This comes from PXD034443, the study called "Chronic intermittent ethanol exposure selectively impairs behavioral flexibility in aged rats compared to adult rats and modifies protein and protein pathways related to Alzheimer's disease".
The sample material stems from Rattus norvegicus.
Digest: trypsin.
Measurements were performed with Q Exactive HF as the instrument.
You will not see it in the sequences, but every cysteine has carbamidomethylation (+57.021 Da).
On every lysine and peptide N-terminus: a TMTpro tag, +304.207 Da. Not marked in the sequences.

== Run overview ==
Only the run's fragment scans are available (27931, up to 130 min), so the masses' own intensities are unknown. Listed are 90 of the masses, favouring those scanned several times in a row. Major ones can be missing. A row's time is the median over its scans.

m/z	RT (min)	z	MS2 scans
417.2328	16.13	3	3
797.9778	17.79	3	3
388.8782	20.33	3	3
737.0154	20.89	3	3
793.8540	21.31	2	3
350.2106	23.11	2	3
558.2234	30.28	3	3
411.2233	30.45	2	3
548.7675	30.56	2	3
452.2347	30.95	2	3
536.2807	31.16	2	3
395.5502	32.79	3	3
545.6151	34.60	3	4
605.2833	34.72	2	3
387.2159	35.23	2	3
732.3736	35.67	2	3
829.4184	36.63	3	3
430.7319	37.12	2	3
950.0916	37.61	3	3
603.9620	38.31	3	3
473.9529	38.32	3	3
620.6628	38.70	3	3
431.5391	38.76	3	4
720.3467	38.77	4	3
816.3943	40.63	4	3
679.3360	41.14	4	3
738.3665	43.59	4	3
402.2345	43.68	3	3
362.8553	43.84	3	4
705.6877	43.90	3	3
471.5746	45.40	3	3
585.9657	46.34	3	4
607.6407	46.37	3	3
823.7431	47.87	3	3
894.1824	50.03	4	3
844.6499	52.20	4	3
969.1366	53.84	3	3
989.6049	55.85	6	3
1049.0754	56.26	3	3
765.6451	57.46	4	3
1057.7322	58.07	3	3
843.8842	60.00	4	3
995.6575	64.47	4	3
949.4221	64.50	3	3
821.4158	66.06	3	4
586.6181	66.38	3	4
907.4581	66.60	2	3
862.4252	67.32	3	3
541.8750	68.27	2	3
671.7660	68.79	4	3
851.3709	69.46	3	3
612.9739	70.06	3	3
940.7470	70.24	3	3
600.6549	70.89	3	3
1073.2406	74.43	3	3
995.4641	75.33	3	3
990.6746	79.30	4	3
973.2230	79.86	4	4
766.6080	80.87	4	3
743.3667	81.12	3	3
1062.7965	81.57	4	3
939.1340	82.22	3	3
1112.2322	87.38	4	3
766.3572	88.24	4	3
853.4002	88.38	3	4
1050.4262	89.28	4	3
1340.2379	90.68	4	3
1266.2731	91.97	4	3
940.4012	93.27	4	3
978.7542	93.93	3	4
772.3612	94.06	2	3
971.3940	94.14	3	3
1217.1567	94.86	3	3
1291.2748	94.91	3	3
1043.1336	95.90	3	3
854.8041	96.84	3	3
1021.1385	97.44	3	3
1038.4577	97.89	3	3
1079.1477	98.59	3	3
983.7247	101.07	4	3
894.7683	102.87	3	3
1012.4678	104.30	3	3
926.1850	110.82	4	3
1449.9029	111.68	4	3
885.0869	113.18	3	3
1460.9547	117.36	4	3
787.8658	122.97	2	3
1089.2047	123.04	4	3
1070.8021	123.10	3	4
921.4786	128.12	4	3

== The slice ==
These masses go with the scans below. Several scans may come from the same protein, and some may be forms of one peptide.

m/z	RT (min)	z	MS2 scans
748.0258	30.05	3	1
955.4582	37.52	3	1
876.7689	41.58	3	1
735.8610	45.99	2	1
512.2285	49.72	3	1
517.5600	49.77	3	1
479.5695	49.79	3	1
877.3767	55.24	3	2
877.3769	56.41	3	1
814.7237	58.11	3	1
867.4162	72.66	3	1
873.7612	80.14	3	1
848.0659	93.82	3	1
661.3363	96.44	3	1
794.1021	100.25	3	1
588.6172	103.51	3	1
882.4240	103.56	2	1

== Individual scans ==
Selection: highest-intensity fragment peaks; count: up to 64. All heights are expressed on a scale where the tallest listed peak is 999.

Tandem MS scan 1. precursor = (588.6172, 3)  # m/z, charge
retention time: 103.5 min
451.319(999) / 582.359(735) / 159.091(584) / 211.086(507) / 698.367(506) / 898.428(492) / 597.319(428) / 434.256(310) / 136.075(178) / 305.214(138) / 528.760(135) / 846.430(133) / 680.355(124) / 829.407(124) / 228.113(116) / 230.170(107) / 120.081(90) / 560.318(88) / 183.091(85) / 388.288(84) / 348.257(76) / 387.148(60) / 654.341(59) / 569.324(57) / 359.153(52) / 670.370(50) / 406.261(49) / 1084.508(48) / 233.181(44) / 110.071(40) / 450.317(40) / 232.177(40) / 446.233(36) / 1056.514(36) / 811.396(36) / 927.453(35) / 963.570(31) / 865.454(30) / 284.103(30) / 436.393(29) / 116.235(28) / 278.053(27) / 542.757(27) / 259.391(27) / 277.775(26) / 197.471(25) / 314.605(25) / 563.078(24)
Likeliest peptide: EYTMS[+79.9663]WMK - confident, 99%
Source protein: NAD-dependent protein deacetylase sirtuin-2 (Sirt2, Q5RJQ4)
Peak assignments: 451.319 y1; 582.359 y2; 434.256 b1; 597.319 b2; 698.367 b3; 829.407 b4; 680.355 b3-H2O; 811.396 b4-H2O; 898.428 b5-H3PO4; 1084.508 b6-H3PO4; 406.261 a1; 569.324 a2; 670.370 a3; 136.075 Imm-Y; 159.091 Imm-W; 305.214 cleaved tag

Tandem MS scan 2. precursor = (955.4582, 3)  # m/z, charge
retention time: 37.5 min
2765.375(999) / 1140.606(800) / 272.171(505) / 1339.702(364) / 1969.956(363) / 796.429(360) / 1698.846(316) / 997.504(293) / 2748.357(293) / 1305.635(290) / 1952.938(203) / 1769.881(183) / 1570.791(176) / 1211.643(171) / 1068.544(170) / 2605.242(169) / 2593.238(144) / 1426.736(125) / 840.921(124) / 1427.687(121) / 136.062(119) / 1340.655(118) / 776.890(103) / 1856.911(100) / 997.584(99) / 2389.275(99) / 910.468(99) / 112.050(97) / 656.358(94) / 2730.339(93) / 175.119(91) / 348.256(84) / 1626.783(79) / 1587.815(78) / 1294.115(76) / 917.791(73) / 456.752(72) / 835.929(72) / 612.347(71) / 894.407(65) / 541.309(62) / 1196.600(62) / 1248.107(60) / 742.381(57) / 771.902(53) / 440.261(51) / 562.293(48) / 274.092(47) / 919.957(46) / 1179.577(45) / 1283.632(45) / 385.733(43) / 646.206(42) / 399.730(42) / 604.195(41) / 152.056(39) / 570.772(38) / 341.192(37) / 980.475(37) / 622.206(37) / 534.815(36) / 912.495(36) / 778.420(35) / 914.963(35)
Likeliest peptide: REHANIDAQSGSQASNPSATVS[+79.9663]PR - confident, 99%
Source protein: NAD-dependent protein deacetylase sirtuin-2 (Sirt2, Q5RJQ4)
Peak assignments: 175.119 y1; 272.171 y2; 894.407 y8; 399.730 b4++; 912.495 b5; 456.752 b5++; 1140.606 b7; 1211.643 b8; 1339.702 b9; 1426.736 b10; 742.381 b11++; 1570.791 b12; 1698.846 b13; 1769.881 b14; 1856.911 b15; 341.192 y3-H3PO4; 440.261 y4-H3PO4; 541.309 y5-H3PO4; 612.347 y6-H3PO4; 796.429 y8-H3PO4; 910.468 y9-H3PO4; 997.504 y10-H3PO4; 1068.544 y11-H3PO4; 1196.600 y12-H3PO4; 1283.632 y13-H3PO4; 1340.655 y14-H3PO4; 1427.687 y15-H3PO4; 1626.783 y17-H3PO4; 562.293 b7-NH3++; 776.890 b12-H2O++; 840.921 b13-H2O++; 919.957 b15-H2O++; 1952.938 b16-H2O; 1248.107 b22-H3PO4++

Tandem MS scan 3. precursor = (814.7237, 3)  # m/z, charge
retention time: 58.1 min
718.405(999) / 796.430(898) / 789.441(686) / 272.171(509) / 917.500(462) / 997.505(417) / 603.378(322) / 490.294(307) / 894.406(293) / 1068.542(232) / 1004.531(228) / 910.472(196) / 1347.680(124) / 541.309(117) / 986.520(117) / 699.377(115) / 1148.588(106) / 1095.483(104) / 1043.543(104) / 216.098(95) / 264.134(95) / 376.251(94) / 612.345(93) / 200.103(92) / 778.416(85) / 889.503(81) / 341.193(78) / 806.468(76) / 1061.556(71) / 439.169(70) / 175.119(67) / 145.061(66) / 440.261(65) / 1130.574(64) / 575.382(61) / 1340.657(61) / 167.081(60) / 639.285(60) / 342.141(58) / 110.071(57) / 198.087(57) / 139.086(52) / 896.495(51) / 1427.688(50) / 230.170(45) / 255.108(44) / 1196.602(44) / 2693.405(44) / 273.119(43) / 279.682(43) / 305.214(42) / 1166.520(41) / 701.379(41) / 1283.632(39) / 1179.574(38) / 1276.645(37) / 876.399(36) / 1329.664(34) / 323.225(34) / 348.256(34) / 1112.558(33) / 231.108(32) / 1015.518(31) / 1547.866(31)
Compared with scan 2, this peptide measures about 422.20 Da lighter. The peaks in common include that scan's y1, y2 and y8. Moved by the same mass: scan 2's b5 to 490.294 (b2 here), b7 to 718.405 (b4 here), b8 to 789.441 (b5 here), b9 to 917.500 (b6 here), b10 to 1004.531 (b7 here).
Likeliest peptide: ANIDAQSGSQASNPSATVS[+79.9663]PR - confident, 99%
Source protein: NAD-dependent protein deacetylase sirtuin-2 (Sirt2, Q5RJQ4)
Peak assignments: 175.119 y1; 272.171 y2; 439.169 y3; 639.285 y5; 894.406 y8; 1095.483 y10; 1166.520 y11; 376.251 b1; 490.294 b2; 603.378 b3; 718.405 b4; 789.441 b5; 917.500 b6; 1004.531 b7; 1061.556 b8; 1148.588 b9; 1276.645 b10; 1347.680 b11; 341.193 y3-H3PO4; 440.261 y4-H3PO4; 541.309 y5-H3PO4; 612.345 y6-H3PO4; 699.377 y7-H3PO4; 796.430 y8-H3PO4; 876.399 y8-H2O; 910.472 y9-H3PO4; 997.505 y10-H3PO4; 1068.542 y11-H3PO4; 1196.602 y12-H3PO4; 1283.632 y13-H3PO4; 1340.657 y14-H3PO4; 1427.688 y15-H3PO4; 701.379 b4-NH3; 986.520 b7-H2O; 1043.543 b8-H2O; 1130.574 b9-H2O; 1329.664 b11-H2O; 348.256 a1; 575.382 a3; 889.503 a6; 145.061 SG internal; 198.087 QS-H2O internal; 200.103 AQ internal; 216.098 QS internal; 255.108 QSG-H2O internal; 273.119 QSG internal; 305.214 cleaved tag

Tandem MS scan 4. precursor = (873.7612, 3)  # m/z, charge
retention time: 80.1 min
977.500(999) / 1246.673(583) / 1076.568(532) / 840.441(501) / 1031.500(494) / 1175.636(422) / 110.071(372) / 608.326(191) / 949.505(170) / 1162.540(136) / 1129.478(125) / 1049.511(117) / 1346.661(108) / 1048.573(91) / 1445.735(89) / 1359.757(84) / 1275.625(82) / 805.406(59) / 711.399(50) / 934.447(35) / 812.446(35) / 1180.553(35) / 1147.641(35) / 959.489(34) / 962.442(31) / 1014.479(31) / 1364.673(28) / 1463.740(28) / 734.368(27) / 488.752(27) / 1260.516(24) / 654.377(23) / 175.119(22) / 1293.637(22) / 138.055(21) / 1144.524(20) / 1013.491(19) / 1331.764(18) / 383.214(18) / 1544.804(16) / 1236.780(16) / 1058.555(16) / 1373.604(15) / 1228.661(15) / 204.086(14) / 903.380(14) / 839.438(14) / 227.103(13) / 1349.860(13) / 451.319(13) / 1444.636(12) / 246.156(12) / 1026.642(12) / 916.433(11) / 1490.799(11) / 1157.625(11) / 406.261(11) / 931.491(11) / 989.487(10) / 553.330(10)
Likeliest peptide: TFTGEHVVALMPEAGS[+79.9663]PQHAR - confident, 99%
Source protein: Ganglioside-induced differentiation-associated protein 1-like 1 (Gdap1l1, B4F774)
Peak assignments: 175.119 y1; 246.156 y2; 383.214 y3; 608.326 y5; 903.380 y8; 1129.478 y10; 1260.516 y11; 1373.604 y12; 1444.636 y13; 406.261 b1; 553.330 b2; 654.377 b3; 711.399 b4; 840.441 b5; 977.500 b6; 1076.568 b7; 1175.636 b8; 1246.673 b9; 1359.757 b10; 1490.799 b11; 734.368 y7-H3PO4; 805.406 y8-H3PO4; 934.447 y9-H3PO4; 1031.500 y10-H3PO4; 1162.540 y11-H3PO4; 1275.625 y12-H3PO4; 1346.661 y13-H3PO4; 1445.735 y14-H3PO4; 1544.804 y15-H3PO4; 959.489 b6-H2O; 1058.555 b7-H2O; 1157.625 b8-H2O; 1228.661 b9-H2O; 812.446 a5; 949.505 a6; 1048.573 a7; 1147.641 a8; 1331.764 a10; 227.103 PE internal; 110.071 Imm-H

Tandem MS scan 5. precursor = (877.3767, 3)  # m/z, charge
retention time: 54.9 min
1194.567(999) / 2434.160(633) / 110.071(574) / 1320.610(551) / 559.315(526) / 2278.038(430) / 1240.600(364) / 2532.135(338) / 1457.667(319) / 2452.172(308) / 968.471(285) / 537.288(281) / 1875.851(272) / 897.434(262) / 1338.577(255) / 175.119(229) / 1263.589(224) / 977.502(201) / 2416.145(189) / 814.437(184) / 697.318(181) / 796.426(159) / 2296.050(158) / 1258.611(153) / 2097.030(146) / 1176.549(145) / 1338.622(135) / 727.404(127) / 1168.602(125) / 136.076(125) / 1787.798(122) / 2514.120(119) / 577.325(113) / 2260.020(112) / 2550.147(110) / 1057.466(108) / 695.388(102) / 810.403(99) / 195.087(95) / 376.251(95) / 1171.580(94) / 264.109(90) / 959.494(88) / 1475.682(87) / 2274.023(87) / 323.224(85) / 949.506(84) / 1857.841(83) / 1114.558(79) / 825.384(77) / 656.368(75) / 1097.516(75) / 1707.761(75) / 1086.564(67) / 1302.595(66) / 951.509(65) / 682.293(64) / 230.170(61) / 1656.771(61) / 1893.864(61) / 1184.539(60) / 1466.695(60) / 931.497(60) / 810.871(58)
Likeliest peptide: AGGS[+79.9663]PASYHGS[+79.9663]PEASLCPQHR - confident, 99%
Source protein: Epsin 2 (Epn2, F1LQ45)
Peak assignments: 175.119 y1; 537.288 y4; 697.318 y5; 810.403 y6; 897.434 y7; 968.471 y8; 1097.516 y9; 1194.567 y10; 376.251 b1; 825.384 b6; 1176.549 y10-H2O; 1263.589 y11-H3PO4; 1320.610 y12-H3PO4; 1457.667 y13-H3PO4; 810.871 y14-H3PO4++; 1707.761 y15-H3PO4; 1875.851 y17-H3PO4; 559.315 b4-H3PO4; 656.368 b5-H3PO4; 727.404 b6-H3PO4; 814.437 b7-H3PO4; 977.502 b8-H3PO4; 1057.466 b8-H2O; 1114.558 b9-H3PO4; 1171.580 b10-H3PO4; 1338.577 b11-H3PO4; 195.087 HG internal; 110.071 Imm-H; 136.076 Imm-Y

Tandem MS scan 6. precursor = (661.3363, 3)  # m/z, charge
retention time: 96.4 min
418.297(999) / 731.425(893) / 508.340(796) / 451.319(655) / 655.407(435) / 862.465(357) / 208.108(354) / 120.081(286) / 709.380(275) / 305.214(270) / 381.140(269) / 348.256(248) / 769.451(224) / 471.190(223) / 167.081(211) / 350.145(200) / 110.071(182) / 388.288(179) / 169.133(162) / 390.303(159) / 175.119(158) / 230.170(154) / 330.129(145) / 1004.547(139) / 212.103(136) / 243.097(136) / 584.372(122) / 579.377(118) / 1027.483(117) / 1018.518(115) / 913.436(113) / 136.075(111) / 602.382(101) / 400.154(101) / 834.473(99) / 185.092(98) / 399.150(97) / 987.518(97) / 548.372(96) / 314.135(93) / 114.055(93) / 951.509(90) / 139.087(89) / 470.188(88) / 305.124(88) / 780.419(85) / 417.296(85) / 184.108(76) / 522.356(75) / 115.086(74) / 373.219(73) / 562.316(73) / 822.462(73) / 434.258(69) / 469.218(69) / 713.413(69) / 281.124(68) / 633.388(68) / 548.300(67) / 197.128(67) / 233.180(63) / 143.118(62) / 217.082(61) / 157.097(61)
Likeliest peptide: IPSEMSS[+79.9663]PNFGK - fairly confident, 90%; IPSEMS[+79.9663]SPNFGK - doubtful, 10%
Same sequence; the site is what is uncertain.
Source protein: Sodium-dependent neutral amino acid transporter B(0)AT2 (Slc6a15, Q08469)
Peak assignments (top candidate): 451.319 y1; 508.340 y2; 655.407 y3; 769.451 y4; 418.297 b1; 602.382 b3; 731.425 b4; 862.465 b5; 584.372 b3-H2O; 713.413 b4-H2O; 1018.518 b7-H3PO4; 390.303 a1; 834.473 a5; 157.097 PS-CO internal; 167.081 PS-H2O internal; 184.108 PN-CO internal; 185.092 PS internal; 212.103 PN internal; 217.082 SE internal; 314.135 PSE internal; 120.081 Imm-F; 305.214 cleaved tag

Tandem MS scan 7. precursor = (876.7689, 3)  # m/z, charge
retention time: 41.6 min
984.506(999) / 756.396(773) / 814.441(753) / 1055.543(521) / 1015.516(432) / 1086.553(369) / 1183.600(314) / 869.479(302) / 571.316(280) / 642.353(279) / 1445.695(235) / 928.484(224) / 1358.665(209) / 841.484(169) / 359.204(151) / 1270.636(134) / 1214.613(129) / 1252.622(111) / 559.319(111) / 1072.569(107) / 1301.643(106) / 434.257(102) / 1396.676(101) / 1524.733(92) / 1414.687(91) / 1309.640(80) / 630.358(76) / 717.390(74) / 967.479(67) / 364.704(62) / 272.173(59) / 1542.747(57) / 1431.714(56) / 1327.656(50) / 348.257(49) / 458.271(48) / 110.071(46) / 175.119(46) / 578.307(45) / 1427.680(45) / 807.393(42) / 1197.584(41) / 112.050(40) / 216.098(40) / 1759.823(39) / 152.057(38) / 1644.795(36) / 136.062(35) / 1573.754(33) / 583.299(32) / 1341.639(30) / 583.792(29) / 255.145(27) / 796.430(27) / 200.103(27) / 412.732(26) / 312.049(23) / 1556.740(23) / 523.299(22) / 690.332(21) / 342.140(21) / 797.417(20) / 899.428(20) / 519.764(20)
Likeliest peptide: EHANIDAQSGSQASNPSATVSPR - confident, 99%
Source protein: NAD-dependent protein deacetylase sirtuin-2 (Sirt2, Q5RJQ4)
Peak assignments: 175.119 y1; 272.173 y2; 359.204 y3; 458.271 y4; 559.319 y5; 630.358 y6; 717.390 y7; 814.441 y8; 928.484 y9; 1015.516 y10; 1086.553 y11; 1214.613 y12; 1301.643 y13; 1358.665 y14; 1445.695 y15; 1573.754 y16; 1644.795 y17; 1759.823 y18; 434.257 b1; 571.316 b2; 642.353 b3; 756.396 b4; 869.479 b5; 984.506 b6; 1055.543 b7; 1183.600 b8; 1270.636 b9; 1327.656 b10; 1414.687 b11; 1542.747 b12; 807.393 b13++; 255.145 y2-NH3; 796.430 y8-H2O; 797.417 y8-NH3; 1197.584 y12-NH3; 1341.639 y14-NH3; 1427.680 y15-H2O; 1556.740 y16-NH3; 967.479 b6-NH3; 519.764 b7-NH3++; 583.299 b8-H2O++; 583.792 b8-NH3++; 1252.622 b9-H2O; 1309.640 b10-H2O; 1396.676 b11-H2O; 1524.733 b12-H2O; 841.484 a5; 200.103 AQ internal; 216.098 QS internal; 110.071 Imm-H

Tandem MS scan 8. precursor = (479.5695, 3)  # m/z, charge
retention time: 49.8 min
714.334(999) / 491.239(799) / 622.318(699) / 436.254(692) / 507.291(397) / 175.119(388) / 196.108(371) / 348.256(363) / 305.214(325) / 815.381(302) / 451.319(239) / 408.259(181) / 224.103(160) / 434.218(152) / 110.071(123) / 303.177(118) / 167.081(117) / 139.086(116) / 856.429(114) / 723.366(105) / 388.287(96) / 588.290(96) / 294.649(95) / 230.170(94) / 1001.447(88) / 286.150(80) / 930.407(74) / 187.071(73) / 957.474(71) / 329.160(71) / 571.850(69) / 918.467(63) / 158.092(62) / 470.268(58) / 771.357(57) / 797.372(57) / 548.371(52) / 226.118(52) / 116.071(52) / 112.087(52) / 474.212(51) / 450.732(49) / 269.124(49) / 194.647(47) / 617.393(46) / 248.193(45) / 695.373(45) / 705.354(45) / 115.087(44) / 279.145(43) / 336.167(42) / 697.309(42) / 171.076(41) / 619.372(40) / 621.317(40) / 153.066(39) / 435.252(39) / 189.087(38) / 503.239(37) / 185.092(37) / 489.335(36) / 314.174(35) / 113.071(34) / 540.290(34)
Likeliest peptide: MADTGS[-18.0106]PGMQR - fairly confident, 90%
Source protein: Kinesin-like protein KIF1B (Kif1b, O88658)
Peak assignments: 175.119 y1; 303.177 y2; 434.218 y3; 491.239 y4; 588.290 y5; 294.649 y5++; 329.160 y6++; 714.334 y7; 815.381 y8; 930.407 y9; 1001.447 y10; 436.254 b1; 507.291 b2; 622.318 b3; 723.366 b4; 158.092 y1-NH3; 286.150 y2-NH3; 474.212 y4-NH3; 697.309 y7-NH3; 797.372 y8-H2O; 705.354 b4-H2O; 408.259 a1; 695.373 a4; 139.086 S[-18.0106]P-CO internal; 167.081 S[-18.0106]P internal; 187.071 AD internal; 224.103 GS[-18.0106]P internal; 112.087 Imm-R-NH3; 305.214 cleaved tag

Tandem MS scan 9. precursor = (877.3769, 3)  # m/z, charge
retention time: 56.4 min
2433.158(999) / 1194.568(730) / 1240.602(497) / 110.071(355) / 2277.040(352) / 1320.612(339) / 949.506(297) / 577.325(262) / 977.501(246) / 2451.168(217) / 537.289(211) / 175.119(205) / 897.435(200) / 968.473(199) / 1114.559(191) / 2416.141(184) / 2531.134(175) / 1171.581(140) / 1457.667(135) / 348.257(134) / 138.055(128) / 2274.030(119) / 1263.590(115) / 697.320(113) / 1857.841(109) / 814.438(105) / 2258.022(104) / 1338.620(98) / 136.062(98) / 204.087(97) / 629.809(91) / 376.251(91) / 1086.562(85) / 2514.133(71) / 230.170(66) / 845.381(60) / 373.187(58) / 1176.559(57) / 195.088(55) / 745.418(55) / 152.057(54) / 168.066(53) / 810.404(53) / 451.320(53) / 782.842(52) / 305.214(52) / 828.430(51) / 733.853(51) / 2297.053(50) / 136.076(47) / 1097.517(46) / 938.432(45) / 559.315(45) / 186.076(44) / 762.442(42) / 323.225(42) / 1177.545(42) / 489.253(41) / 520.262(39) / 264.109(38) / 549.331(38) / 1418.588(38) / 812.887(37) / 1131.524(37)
Same precursor as scan 5, but 2 min later. A modification may sit on another residue here, which would move the fragments between the two sites. Recurring here: scan 5's y1, y4, y5, y6, y7, y8, y9 and y10.
Likeliest peptide: AGGSPAS[+79.9663]YHGS[+79.9663]PEASLCPQHR - confident, 98%
Source protein: Epsin 2 (Epn2, F1LQ45)
Peak assignments: 175.119 y1; 537.289 y4; 697.320 y5; 810.404 y6; 897.435 y7; 968.473 y8; 1097.517 y9; 1194.568 y10; 1418.588 y12; 376.251 b1; 577.325 b4; 745.418 b6; 520.262 y4-NH3; 1176.559 y10-H2O; 1177.545 y10-NH3; 1263.590 y11-H3PO4; 1320.612 y12-H3PO4; 1457.667 y13-H3PO4; 559.315 b4-H2O; 814.438 b7-H3PO4; 977.501 b8-H3PO4; 1114.559 b9-H3PO4; 1171.581 b10-H3PO4; 782.842 b13-H3PO4++; 348.257 a1; 549.331 a4; 195.088 HG internal; 110.071 Imm-H; 136.076 Imm-Y; 305.214 cleaved tag

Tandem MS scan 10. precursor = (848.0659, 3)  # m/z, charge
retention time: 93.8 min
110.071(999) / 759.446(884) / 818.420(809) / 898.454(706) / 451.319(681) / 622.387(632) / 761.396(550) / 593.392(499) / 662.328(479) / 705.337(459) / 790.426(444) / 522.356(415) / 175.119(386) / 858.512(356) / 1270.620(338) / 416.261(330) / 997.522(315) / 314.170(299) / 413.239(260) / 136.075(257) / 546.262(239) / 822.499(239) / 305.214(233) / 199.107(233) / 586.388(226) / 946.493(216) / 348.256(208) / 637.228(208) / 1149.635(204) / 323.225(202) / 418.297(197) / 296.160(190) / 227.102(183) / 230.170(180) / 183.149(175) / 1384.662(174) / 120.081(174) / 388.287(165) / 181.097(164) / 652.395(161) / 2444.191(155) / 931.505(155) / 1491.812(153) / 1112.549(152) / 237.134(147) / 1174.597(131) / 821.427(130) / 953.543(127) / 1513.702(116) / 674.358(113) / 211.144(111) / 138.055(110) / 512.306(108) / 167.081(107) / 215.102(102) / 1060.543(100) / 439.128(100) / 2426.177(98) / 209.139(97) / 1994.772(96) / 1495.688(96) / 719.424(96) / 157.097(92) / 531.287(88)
Likeliest peptide: SEDS[+79.9663]ILENGTDVHVMDLQR - leaning, 80%; S[+79.9663]EDSILENGTDVHVMDLQR - doubtful, 15%
Same sequence; the site is what is uncertain.
Source protein: LRR binding FLII interacting protein 1 (Lrrfip1, A0A8I6A6Y5)
Peak assignments (top candidate): 175.119 y1; 416.261 y3; 531.287 y4; 662.328 y5; 761.396 y6; 898.454 y7; 997.522 y8; 1112.549 y9; 1270.620 y11; 1384.662 y12; 1513.702 y13; 1495.688 y13-H2O; 705.337 b4-H3PO4; 818.420 b5-H3PO4; 931.505 b6-H3PO4; 1060.543 b7-H3PO4; 1174.597 b8-H3PO4; 110.071 Imm-H; 305.214 cleaved tag

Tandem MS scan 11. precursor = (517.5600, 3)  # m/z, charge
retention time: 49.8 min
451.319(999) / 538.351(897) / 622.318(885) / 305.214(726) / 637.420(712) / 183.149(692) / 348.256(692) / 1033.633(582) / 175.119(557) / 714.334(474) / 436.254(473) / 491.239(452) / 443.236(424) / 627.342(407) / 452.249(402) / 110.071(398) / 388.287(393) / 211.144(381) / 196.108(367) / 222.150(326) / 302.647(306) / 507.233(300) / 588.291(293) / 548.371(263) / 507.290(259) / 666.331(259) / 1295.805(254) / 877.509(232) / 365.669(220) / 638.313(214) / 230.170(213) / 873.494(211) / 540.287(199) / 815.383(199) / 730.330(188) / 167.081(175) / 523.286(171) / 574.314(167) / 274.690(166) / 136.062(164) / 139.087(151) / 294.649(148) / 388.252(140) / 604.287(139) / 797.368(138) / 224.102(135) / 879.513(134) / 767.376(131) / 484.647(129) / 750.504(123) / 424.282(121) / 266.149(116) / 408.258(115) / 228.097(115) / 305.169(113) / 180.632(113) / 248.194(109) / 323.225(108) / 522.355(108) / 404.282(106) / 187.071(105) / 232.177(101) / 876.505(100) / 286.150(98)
Compared with scan 8, the neutral mass is about 113.97 Da heavier. Shared peaks include that scan's b1, b2, b3 and y1.
Likeliest peptide: MADTGS[+79.9663]PGM[+15.9949]QR - fairly confident, 95%
Source protein: Kinesin-like protein KIF1B (Kif1b, O88658)
Peak assignments: 175.119 y1; 507.233 y4; 604.287 y5; 302.647 y5++; 436.254 b1; 507.290 b2; 622.318 b3; 286.150 y2-NH3; 443.236 y4-CH4SO; 540.287 y5-CH4SO; 730.330 y7-H3PO4; 365.669 y7-H3PO4++; 408.258 a1; 305.214 cleaved tag

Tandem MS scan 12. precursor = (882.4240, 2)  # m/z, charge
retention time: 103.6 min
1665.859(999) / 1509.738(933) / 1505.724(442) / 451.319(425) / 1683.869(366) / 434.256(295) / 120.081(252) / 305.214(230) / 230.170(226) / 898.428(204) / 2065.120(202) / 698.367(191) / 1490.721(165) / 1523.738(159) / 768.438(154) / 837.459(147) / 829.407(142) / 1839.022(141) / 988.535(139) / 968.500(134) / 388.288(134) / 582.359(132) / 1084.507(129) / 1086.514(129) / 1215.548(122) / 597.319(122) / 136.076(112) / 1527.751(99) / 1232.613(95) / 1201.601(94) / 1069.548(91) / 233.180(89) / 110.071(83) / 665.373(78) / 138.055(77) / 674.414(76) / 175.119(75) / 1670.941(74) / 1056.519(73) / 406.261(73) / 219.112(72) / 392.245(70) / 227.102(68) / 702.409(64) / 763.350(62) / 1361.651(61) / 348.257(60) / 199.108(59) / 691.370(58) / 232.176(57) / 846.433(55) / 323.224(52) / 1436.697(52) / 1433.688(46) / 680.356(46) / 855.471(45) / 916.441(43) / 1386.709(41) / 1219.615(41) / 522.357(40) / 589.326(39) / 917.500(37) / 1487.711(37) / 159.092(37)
The same neutral mass as scan 1, in a different charge state and at about the same time. Recurring here: that scan's b1, b2, b3, b4, y1 and y2.
Likeliest peptide: EYTMS[+79.9663]WMK - confident, 99%
Source protein: NAD-dependent protein deacetylase sirtuin-2 (Sirt2, Q5RJQ4)
Peak assignments: 451.319 y1; 582.359 y2; 768.438 y3; 434.256 b1; 597.319 b2; 698.367 b3; 829.407 b4; 837.459 y4-H3PO4; 968.500 y5-H3PO4; 1069.548 y6-H3PO4; 1232.613 y7-H3PO4; 680.356 b3-H2O; 898.428 b5-H3PO4; 1084.507 b6-H3PO4; 1215.548 b7-H3PO4; 406.261 a1; 136.076 Imm-Y; 159.092 Imm-W; 305.214 cleaved tag

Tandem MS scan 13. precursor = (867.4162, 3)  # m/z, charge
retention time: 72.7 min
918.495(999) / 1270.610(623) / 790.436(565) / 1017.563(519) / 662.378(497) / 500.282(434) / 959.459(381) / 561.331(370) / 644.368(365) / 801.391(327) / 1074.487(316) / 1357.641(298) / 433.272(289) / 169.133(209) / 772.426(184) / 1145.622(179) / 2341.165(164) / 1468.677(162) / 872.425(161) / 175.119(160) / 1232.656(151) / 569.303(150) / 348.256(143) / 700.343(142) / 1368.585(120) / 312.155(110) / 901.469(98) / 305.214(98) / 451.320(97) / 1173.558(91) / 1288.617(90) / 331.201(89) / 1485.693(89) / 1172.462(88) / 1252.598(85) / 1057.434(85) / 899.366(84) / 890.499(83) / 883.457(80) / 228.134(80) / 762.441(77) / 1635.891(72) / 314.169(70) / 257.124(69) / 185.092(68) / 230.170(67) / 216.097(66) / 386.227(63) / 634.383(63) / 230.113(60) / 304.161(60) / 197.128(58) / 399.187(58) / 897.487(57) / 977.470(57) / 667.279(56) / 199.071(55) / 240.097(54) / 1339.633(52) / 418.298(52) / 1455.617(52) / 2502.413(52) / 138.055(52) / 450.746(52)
Likeliest peptide: QQTQQVQSPVDSATMS[+79.9663]PVER - confident, 99%
Source protein: RAS protein activator like 2 (Rasal2, A0A8I6ABU3)
Peak assignments: 175.119 y1; 304.161 y2; 500.282 y4; 667.279 y5; 899.366 y7; 1057.434 y9; 1172.462 y10; 1368.585 y12; 1455.617 y13; 433.272 b1; 561.331 b2; 662.378 b3; 790.436 b4; 918.495 b5; 1017.563 b6; 1145.622 b7; 1232.656 b8; 569.303 y5-H3PO4; 700.343 y6-H3PO4; 801.391 y7-H3PO4; 872.425 y8-H3PO4; 959.459 y9-H3PO4; 1074.487 y10-H3PO4; 1173.558 y11-H3PO4; 1270.610 y12-H3PO4; 1357.641 y13-H3PO4; 1485.693 y14-H3PO4; 644.368 b3-H2O; 772.426 b4-H2O; 901.469 b5-NH3; 634.383 a3; 762.441 a4; 890.499 a5; 169.133 PV-CO internal; 185.092 SP internal; 197.128 PV internal; 216.097 QS internal; 228.134 QV internal; 230.113 QT internal; 257.124 QQ internal; 312.155 PVD internal; 399.187 SPVD internal; 305.214 cleaved tag

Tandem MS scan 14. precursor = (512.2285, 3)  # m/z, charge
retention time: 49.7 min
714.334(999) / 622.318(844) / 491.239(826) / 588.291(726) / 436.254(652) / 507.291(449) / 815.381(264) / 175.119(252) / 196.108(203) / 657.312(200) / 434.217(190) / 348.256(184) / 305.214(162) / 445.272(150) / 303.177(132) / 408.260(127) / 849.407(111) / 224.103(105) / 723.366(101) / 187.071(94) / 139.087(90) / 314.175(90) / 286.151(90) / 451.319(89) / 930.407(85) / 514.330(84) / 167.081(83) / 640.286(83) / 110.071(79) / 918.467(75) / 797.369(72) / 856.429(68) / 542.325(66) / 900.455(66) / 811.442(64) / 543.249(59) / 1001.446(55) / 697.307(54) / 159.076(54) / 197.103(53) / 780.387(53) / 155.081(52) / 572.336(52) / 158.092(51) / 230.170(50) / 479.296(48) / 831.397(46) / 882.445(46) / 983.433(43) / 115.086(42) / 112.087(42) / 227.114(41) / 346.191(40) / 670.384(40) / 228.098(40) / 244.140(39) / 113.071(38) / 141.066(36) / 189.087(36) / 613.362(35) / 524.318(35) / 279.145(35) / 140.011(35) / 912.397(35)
Against scan 11, the neutral mass is about 15.99 Da lighter. The peaks in common include scan 11's b1, b2, b3 and y1. Moved by the same mass: scan 11's y4 to 491.239, y5 to 588.291.
Likeliest peptide: MADTGS[+79.9663]PGMQR - confident, 99%
Source protein: Kinesin-like protein KIF1B (Kif1b, O88658)
Peak assignments: 175.119 y1; 303.177 y2; 434.217 y3; 491.239 y4; 588.291 y5; 436.254 b1; 507.291 b2; 622.318 b3; 723.366 b4; 780.387 b5; 158.092 y1-NH3; 286.151 y2-NH3; 657.312 y6-H3PO4; 714.334 y7-H3PO4; 815.381 y8-H3PO4; 930.407 y9-H3PO4; 1001.446 y10-H3PO4; 849.407 b6-H3PO4; 408.260 a1; 479.296 a2; 141.066 TG-H2O internal; 155.081 PG internal; 159.076 TG internal; 187.071 AD internal; 112.087 Imm-R-NH3; 305.214 cleaved tag

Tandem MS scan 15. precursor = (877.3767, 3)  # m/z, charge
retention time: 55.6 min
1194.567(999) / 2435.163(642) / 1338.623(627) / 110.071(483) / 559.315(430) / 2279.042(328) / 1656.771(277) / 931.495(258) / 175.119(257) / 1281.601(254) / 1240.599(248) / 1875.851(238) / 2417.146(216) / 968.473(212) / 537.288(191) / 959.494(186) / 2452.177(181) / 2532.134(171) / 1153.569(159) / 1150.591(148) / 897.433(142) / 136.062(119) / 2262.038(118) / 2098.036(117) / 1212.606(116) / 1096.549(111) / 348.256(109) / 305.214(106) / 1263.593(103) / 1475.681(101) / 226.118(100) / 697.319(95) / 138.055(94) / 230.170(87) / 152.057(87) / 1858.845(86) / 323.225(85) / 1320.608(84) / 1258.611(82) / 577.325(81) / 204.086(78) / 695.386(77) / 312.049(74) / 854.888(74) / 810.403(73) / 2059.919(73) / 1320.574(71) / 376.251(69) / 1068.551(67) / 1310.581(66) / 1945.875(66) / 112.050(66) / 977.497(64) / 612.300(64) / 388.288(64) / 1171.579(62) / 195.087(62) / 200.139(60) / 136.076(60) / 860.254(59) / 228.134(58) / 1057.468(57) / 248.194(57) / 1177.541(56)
The same precursor as scan 5. A modification may sit on another residue here, which would move the fragments between the two sites. Shared peaks include scan 5's b1, y1, y4, y5, y6, y7, y8 and y10.
Likeliest peptide: AGGS[+79.9663]PAS[+79.9663]YHGSPEASLCPQHR - leaning, 75%; AGGS[+79.9663]PASYHGS[+79.9663]PEASLCPQHR - doubtful, 10%; AGGSPAS[+79.9663]Y[+79.9663]HGSPEASLCPQHR - doubtful, 5%
Same sequence; the site is what is uncertain.
Source protein: Epsin 2 (Epn2, F1LQ45)
Peak assignments (top candidate): 175.119 y1; 537.288 y4; 697.319 y5; 810.403 y6; 897.433 y7; 968.473 y8; 1194.567 y10; 1281.601 y11; 1338.623 y12; 1475.681 y13; 376.251 b1; 1177.541 y10-NH3; 1263.593 y11-H2O; 1320.608 y12-H2O; 1875.851 y17-H3PO4; 559.315 b4-H3PO4; 1057.468 b8-H3PO4; 348.256 a1; 195.087 HG internal; 226.118 PQ internal; 110.071 Imm-H; 136.076 Imm-Y; 305.214 cleaved tag

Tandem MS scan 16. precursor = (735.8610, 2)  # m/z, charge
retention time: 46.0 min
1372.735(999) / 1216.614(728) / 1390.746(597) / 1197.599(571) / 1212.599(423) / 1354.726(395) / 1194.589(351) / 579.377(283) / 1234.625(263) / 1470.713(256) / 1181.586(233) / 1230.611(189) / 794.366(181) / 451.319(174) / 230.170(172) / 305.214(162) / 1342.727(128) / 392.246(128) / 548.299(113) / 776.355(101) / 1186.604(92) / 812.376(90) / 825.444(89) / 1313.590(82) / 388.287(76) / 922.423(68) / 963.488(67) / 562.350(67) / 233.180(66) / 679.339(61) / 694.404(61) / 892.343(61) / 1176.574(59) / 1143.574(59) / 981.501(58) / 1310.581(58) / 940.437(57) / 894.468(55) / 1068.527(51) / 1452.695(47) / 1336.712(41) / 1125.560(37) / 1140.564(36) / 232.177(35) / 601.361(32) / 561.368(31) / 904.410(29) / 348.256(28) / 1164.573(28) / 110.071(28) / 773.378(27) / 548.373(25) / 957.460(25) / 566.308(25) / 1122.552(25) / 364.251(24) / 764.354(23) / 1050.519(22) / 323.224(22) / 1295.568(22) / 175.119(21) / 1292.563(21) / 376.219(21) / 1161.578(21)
Likeliest peptide: SSS[+79.9663]MDQK - leaning, 80%; SS[+79.9663]SMDQK - doubtful, 20%
Same sequence; the site is what is uncertain.
Source protein: Kinesin-like protein KIF1B (Kif1b, O88658)
Peak assignments (top candidate): 451.319 y1; 579.377 y2; 694.404 y3; 825.444 y4; 392.246 b1; 892.343 b5; 561.368 y2-H2O; 562.350 y2-NH3; 894.468 y5-H3PO4; 981.501 y6-H3PO4; 548.299 b3-H3PO4; 679.339 b4-H3PO4; 794.366 b5-H3PO4; 922.423 b6-H3PO4; 364.251 a1; 1470.713 p; 305.214 cleaved tag

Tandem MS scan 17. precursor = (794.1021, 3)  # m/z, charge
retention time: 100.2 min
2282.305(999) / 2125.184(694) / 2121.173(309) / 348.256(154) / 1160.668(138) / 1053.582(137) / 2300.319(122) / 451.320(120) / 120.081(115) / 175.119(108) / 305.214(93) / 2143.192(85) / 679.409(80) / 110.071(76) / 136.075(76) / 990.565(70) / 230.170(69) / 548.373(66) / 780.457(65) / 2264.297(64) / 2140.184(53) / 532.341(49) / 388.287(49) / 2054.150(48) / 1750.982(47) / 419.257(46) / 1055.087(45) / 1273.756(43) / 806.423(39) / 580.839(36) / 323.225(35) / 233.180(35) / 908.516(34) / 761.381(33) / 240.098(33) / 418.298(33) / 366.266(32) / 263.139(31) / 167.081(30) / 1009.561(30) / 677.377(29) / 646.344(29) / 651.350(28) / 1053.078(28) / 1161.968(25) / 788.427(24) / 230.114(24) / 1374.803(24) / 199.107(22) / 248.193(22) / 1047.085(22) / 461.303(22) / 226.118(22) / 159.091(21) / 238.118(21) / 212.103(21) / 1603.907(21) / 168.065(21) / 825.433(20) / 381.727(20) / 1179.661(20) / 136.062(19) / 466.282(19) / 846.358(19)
Likeliest peptide: NLFTQTLGLGS[+79.9663]QKER - confident, 99%
Source protein: NAD-dependent protein deacetylase sirtuin-2 (Sirt2, Q5RJQ4)
Peak assignments: 175.119 y1; 419.257 b1; 532.341 b2; 679.409 b3; 780.457 b4; 908.516 b5; 1009.561 b6; 1179.661 b8; 990.565 y6-H3PO4; 1160.668 y8-H3PO4; 580.839 y8-H3PO4++; 1273.756 y9-H3PO4; 1374.803 y10-H3PO4; 1603.907 y12-H3PO4; 1750.982 y13-H3PO4; 788.427 p-NH3+++; 120.081 Imm-F; 305.214 cleaved tag

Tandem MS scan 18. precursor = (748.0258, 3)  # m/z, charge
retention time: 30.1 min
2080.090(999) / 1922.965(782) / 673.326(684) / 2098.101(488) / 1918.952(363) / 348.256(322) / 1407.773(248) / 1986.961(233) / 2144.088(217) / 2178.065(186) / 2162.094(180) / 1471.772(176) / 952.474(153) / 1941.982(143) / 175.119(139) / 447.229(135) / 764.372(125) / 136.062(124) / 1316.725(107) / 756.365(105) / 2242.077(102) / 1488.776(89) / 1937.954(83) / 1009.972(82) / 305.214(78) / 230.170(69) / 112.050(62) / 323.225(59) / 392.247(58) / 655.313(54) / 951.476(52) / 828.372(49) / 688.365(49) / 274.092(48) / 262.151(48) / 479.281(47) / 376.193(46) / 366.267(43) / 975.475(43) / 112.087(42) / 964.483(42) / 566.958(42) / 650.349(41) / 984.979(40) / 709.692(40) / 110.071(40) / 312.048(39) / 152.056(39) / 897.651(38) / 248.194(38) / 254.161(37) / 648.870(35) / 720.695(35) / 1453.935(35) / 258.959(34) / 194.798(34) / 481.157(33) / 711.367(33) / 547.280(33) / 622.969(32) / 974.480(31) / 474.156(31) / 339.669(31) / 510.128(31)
Likeliest peptide: SSSM[+15.9949]DQKT[+79.9663]PEANSR - confident, 99%
Source protein: Kinesin-like protein KIF1B (Kif1b, O88658)
Peak assignments: 175.119 y1; 262.151 y2; 376.193 y3; 447.229 y4; 673.326 y6; 392.247 b1; 479.281 b2; 828.372 b5; 655.313 y6-H2O; 756.365 y7-H3PO4; 1316.725 y9-H3PO4; 764.372 b5-CH4SO; 1471.772 b8-H3PO4; 2242.077 p; 112.087 Imm-R-NH3; 305.214 cleaved tag

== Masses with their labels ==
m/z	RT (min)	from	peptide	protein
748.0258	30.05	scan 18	SSSM[+15.9949]DQKT[+79.9663]PEANSR	Kif1b
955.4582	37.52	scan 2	REHANIDAQSGSQASNPSATVS[+79.9663]PR	Sirt2
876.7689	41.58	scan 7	EHANIDAQSGSQASNPSATVSPR	Sirt2
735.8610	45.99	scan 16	SSS[+79.9663]MDQK (site uncertain)	Kif1b
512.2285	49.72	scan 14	MADTGS[+79.9663]PGMQR	Kif1b
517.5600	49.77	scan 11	MADTGS[+79.9663]PGM[+15.9949]QR	Kif1b
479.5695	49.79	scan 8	MADTGS[-18.0106]PGMQR	Kif1b
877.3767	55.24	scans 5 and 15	AGGS[+79.9663]PASYHGS[+79.9663]PEASLCPQHR	Epn2
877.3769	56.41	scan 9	AGGSPAS[+79.9663]YHGS[+79.9663]PEASLCPQHR	Epn2
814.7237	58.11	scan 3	ANIDAQSGSQASNPSATVS[+79.9663]PR	Sirt2
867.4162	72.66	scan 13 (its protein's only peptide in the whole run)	QQTQQVQSPVDSATMS[+79.9663]PVER	Rasal2 (rests on one peptide)
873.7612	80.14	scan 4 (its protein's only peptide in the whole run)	TFTGEHVVALMPEAGS[+79.9663]PQHAR	Gdap1l1 (rests on one peptide)
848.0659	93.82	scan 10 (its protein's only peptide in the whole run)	SEDS[+79.9663]ILENGTDVHVMDLQR (site uncertain)	Lrrfip1 (rests on one peptide)
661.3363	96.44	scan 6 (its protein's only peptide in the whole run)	IPSEMSS[+79.9663]PNFGK (site uncertain)	Slc6a15 (rests on one peptide)
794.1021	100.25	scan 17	NLFTQTLGLGS[+79.9663]QKER	Sirt2
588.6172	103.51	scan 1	EYTMS[+79.9663]WMK	Sirt2
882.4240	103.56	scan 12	EYTMS[+79.9663]WMK	Sirt2

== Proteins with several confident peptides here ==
- Scans 1, 2, 3, 7, 12 and 17: 5 peptides of NAD-dependent protein deacetylase sirtuin-2 (Sirt2, Q5RJQ4). These scans cover residues 6-20, 166-173 and 309-332 of its 350 residues.
- Scans 8, 11, 14, 16 and 18: 3 peptides of Kinesin-like protein KIF1B (Kif1b, O88658). These scans cover residues 1449-1459 and 1643-1656 of its 1816 residues.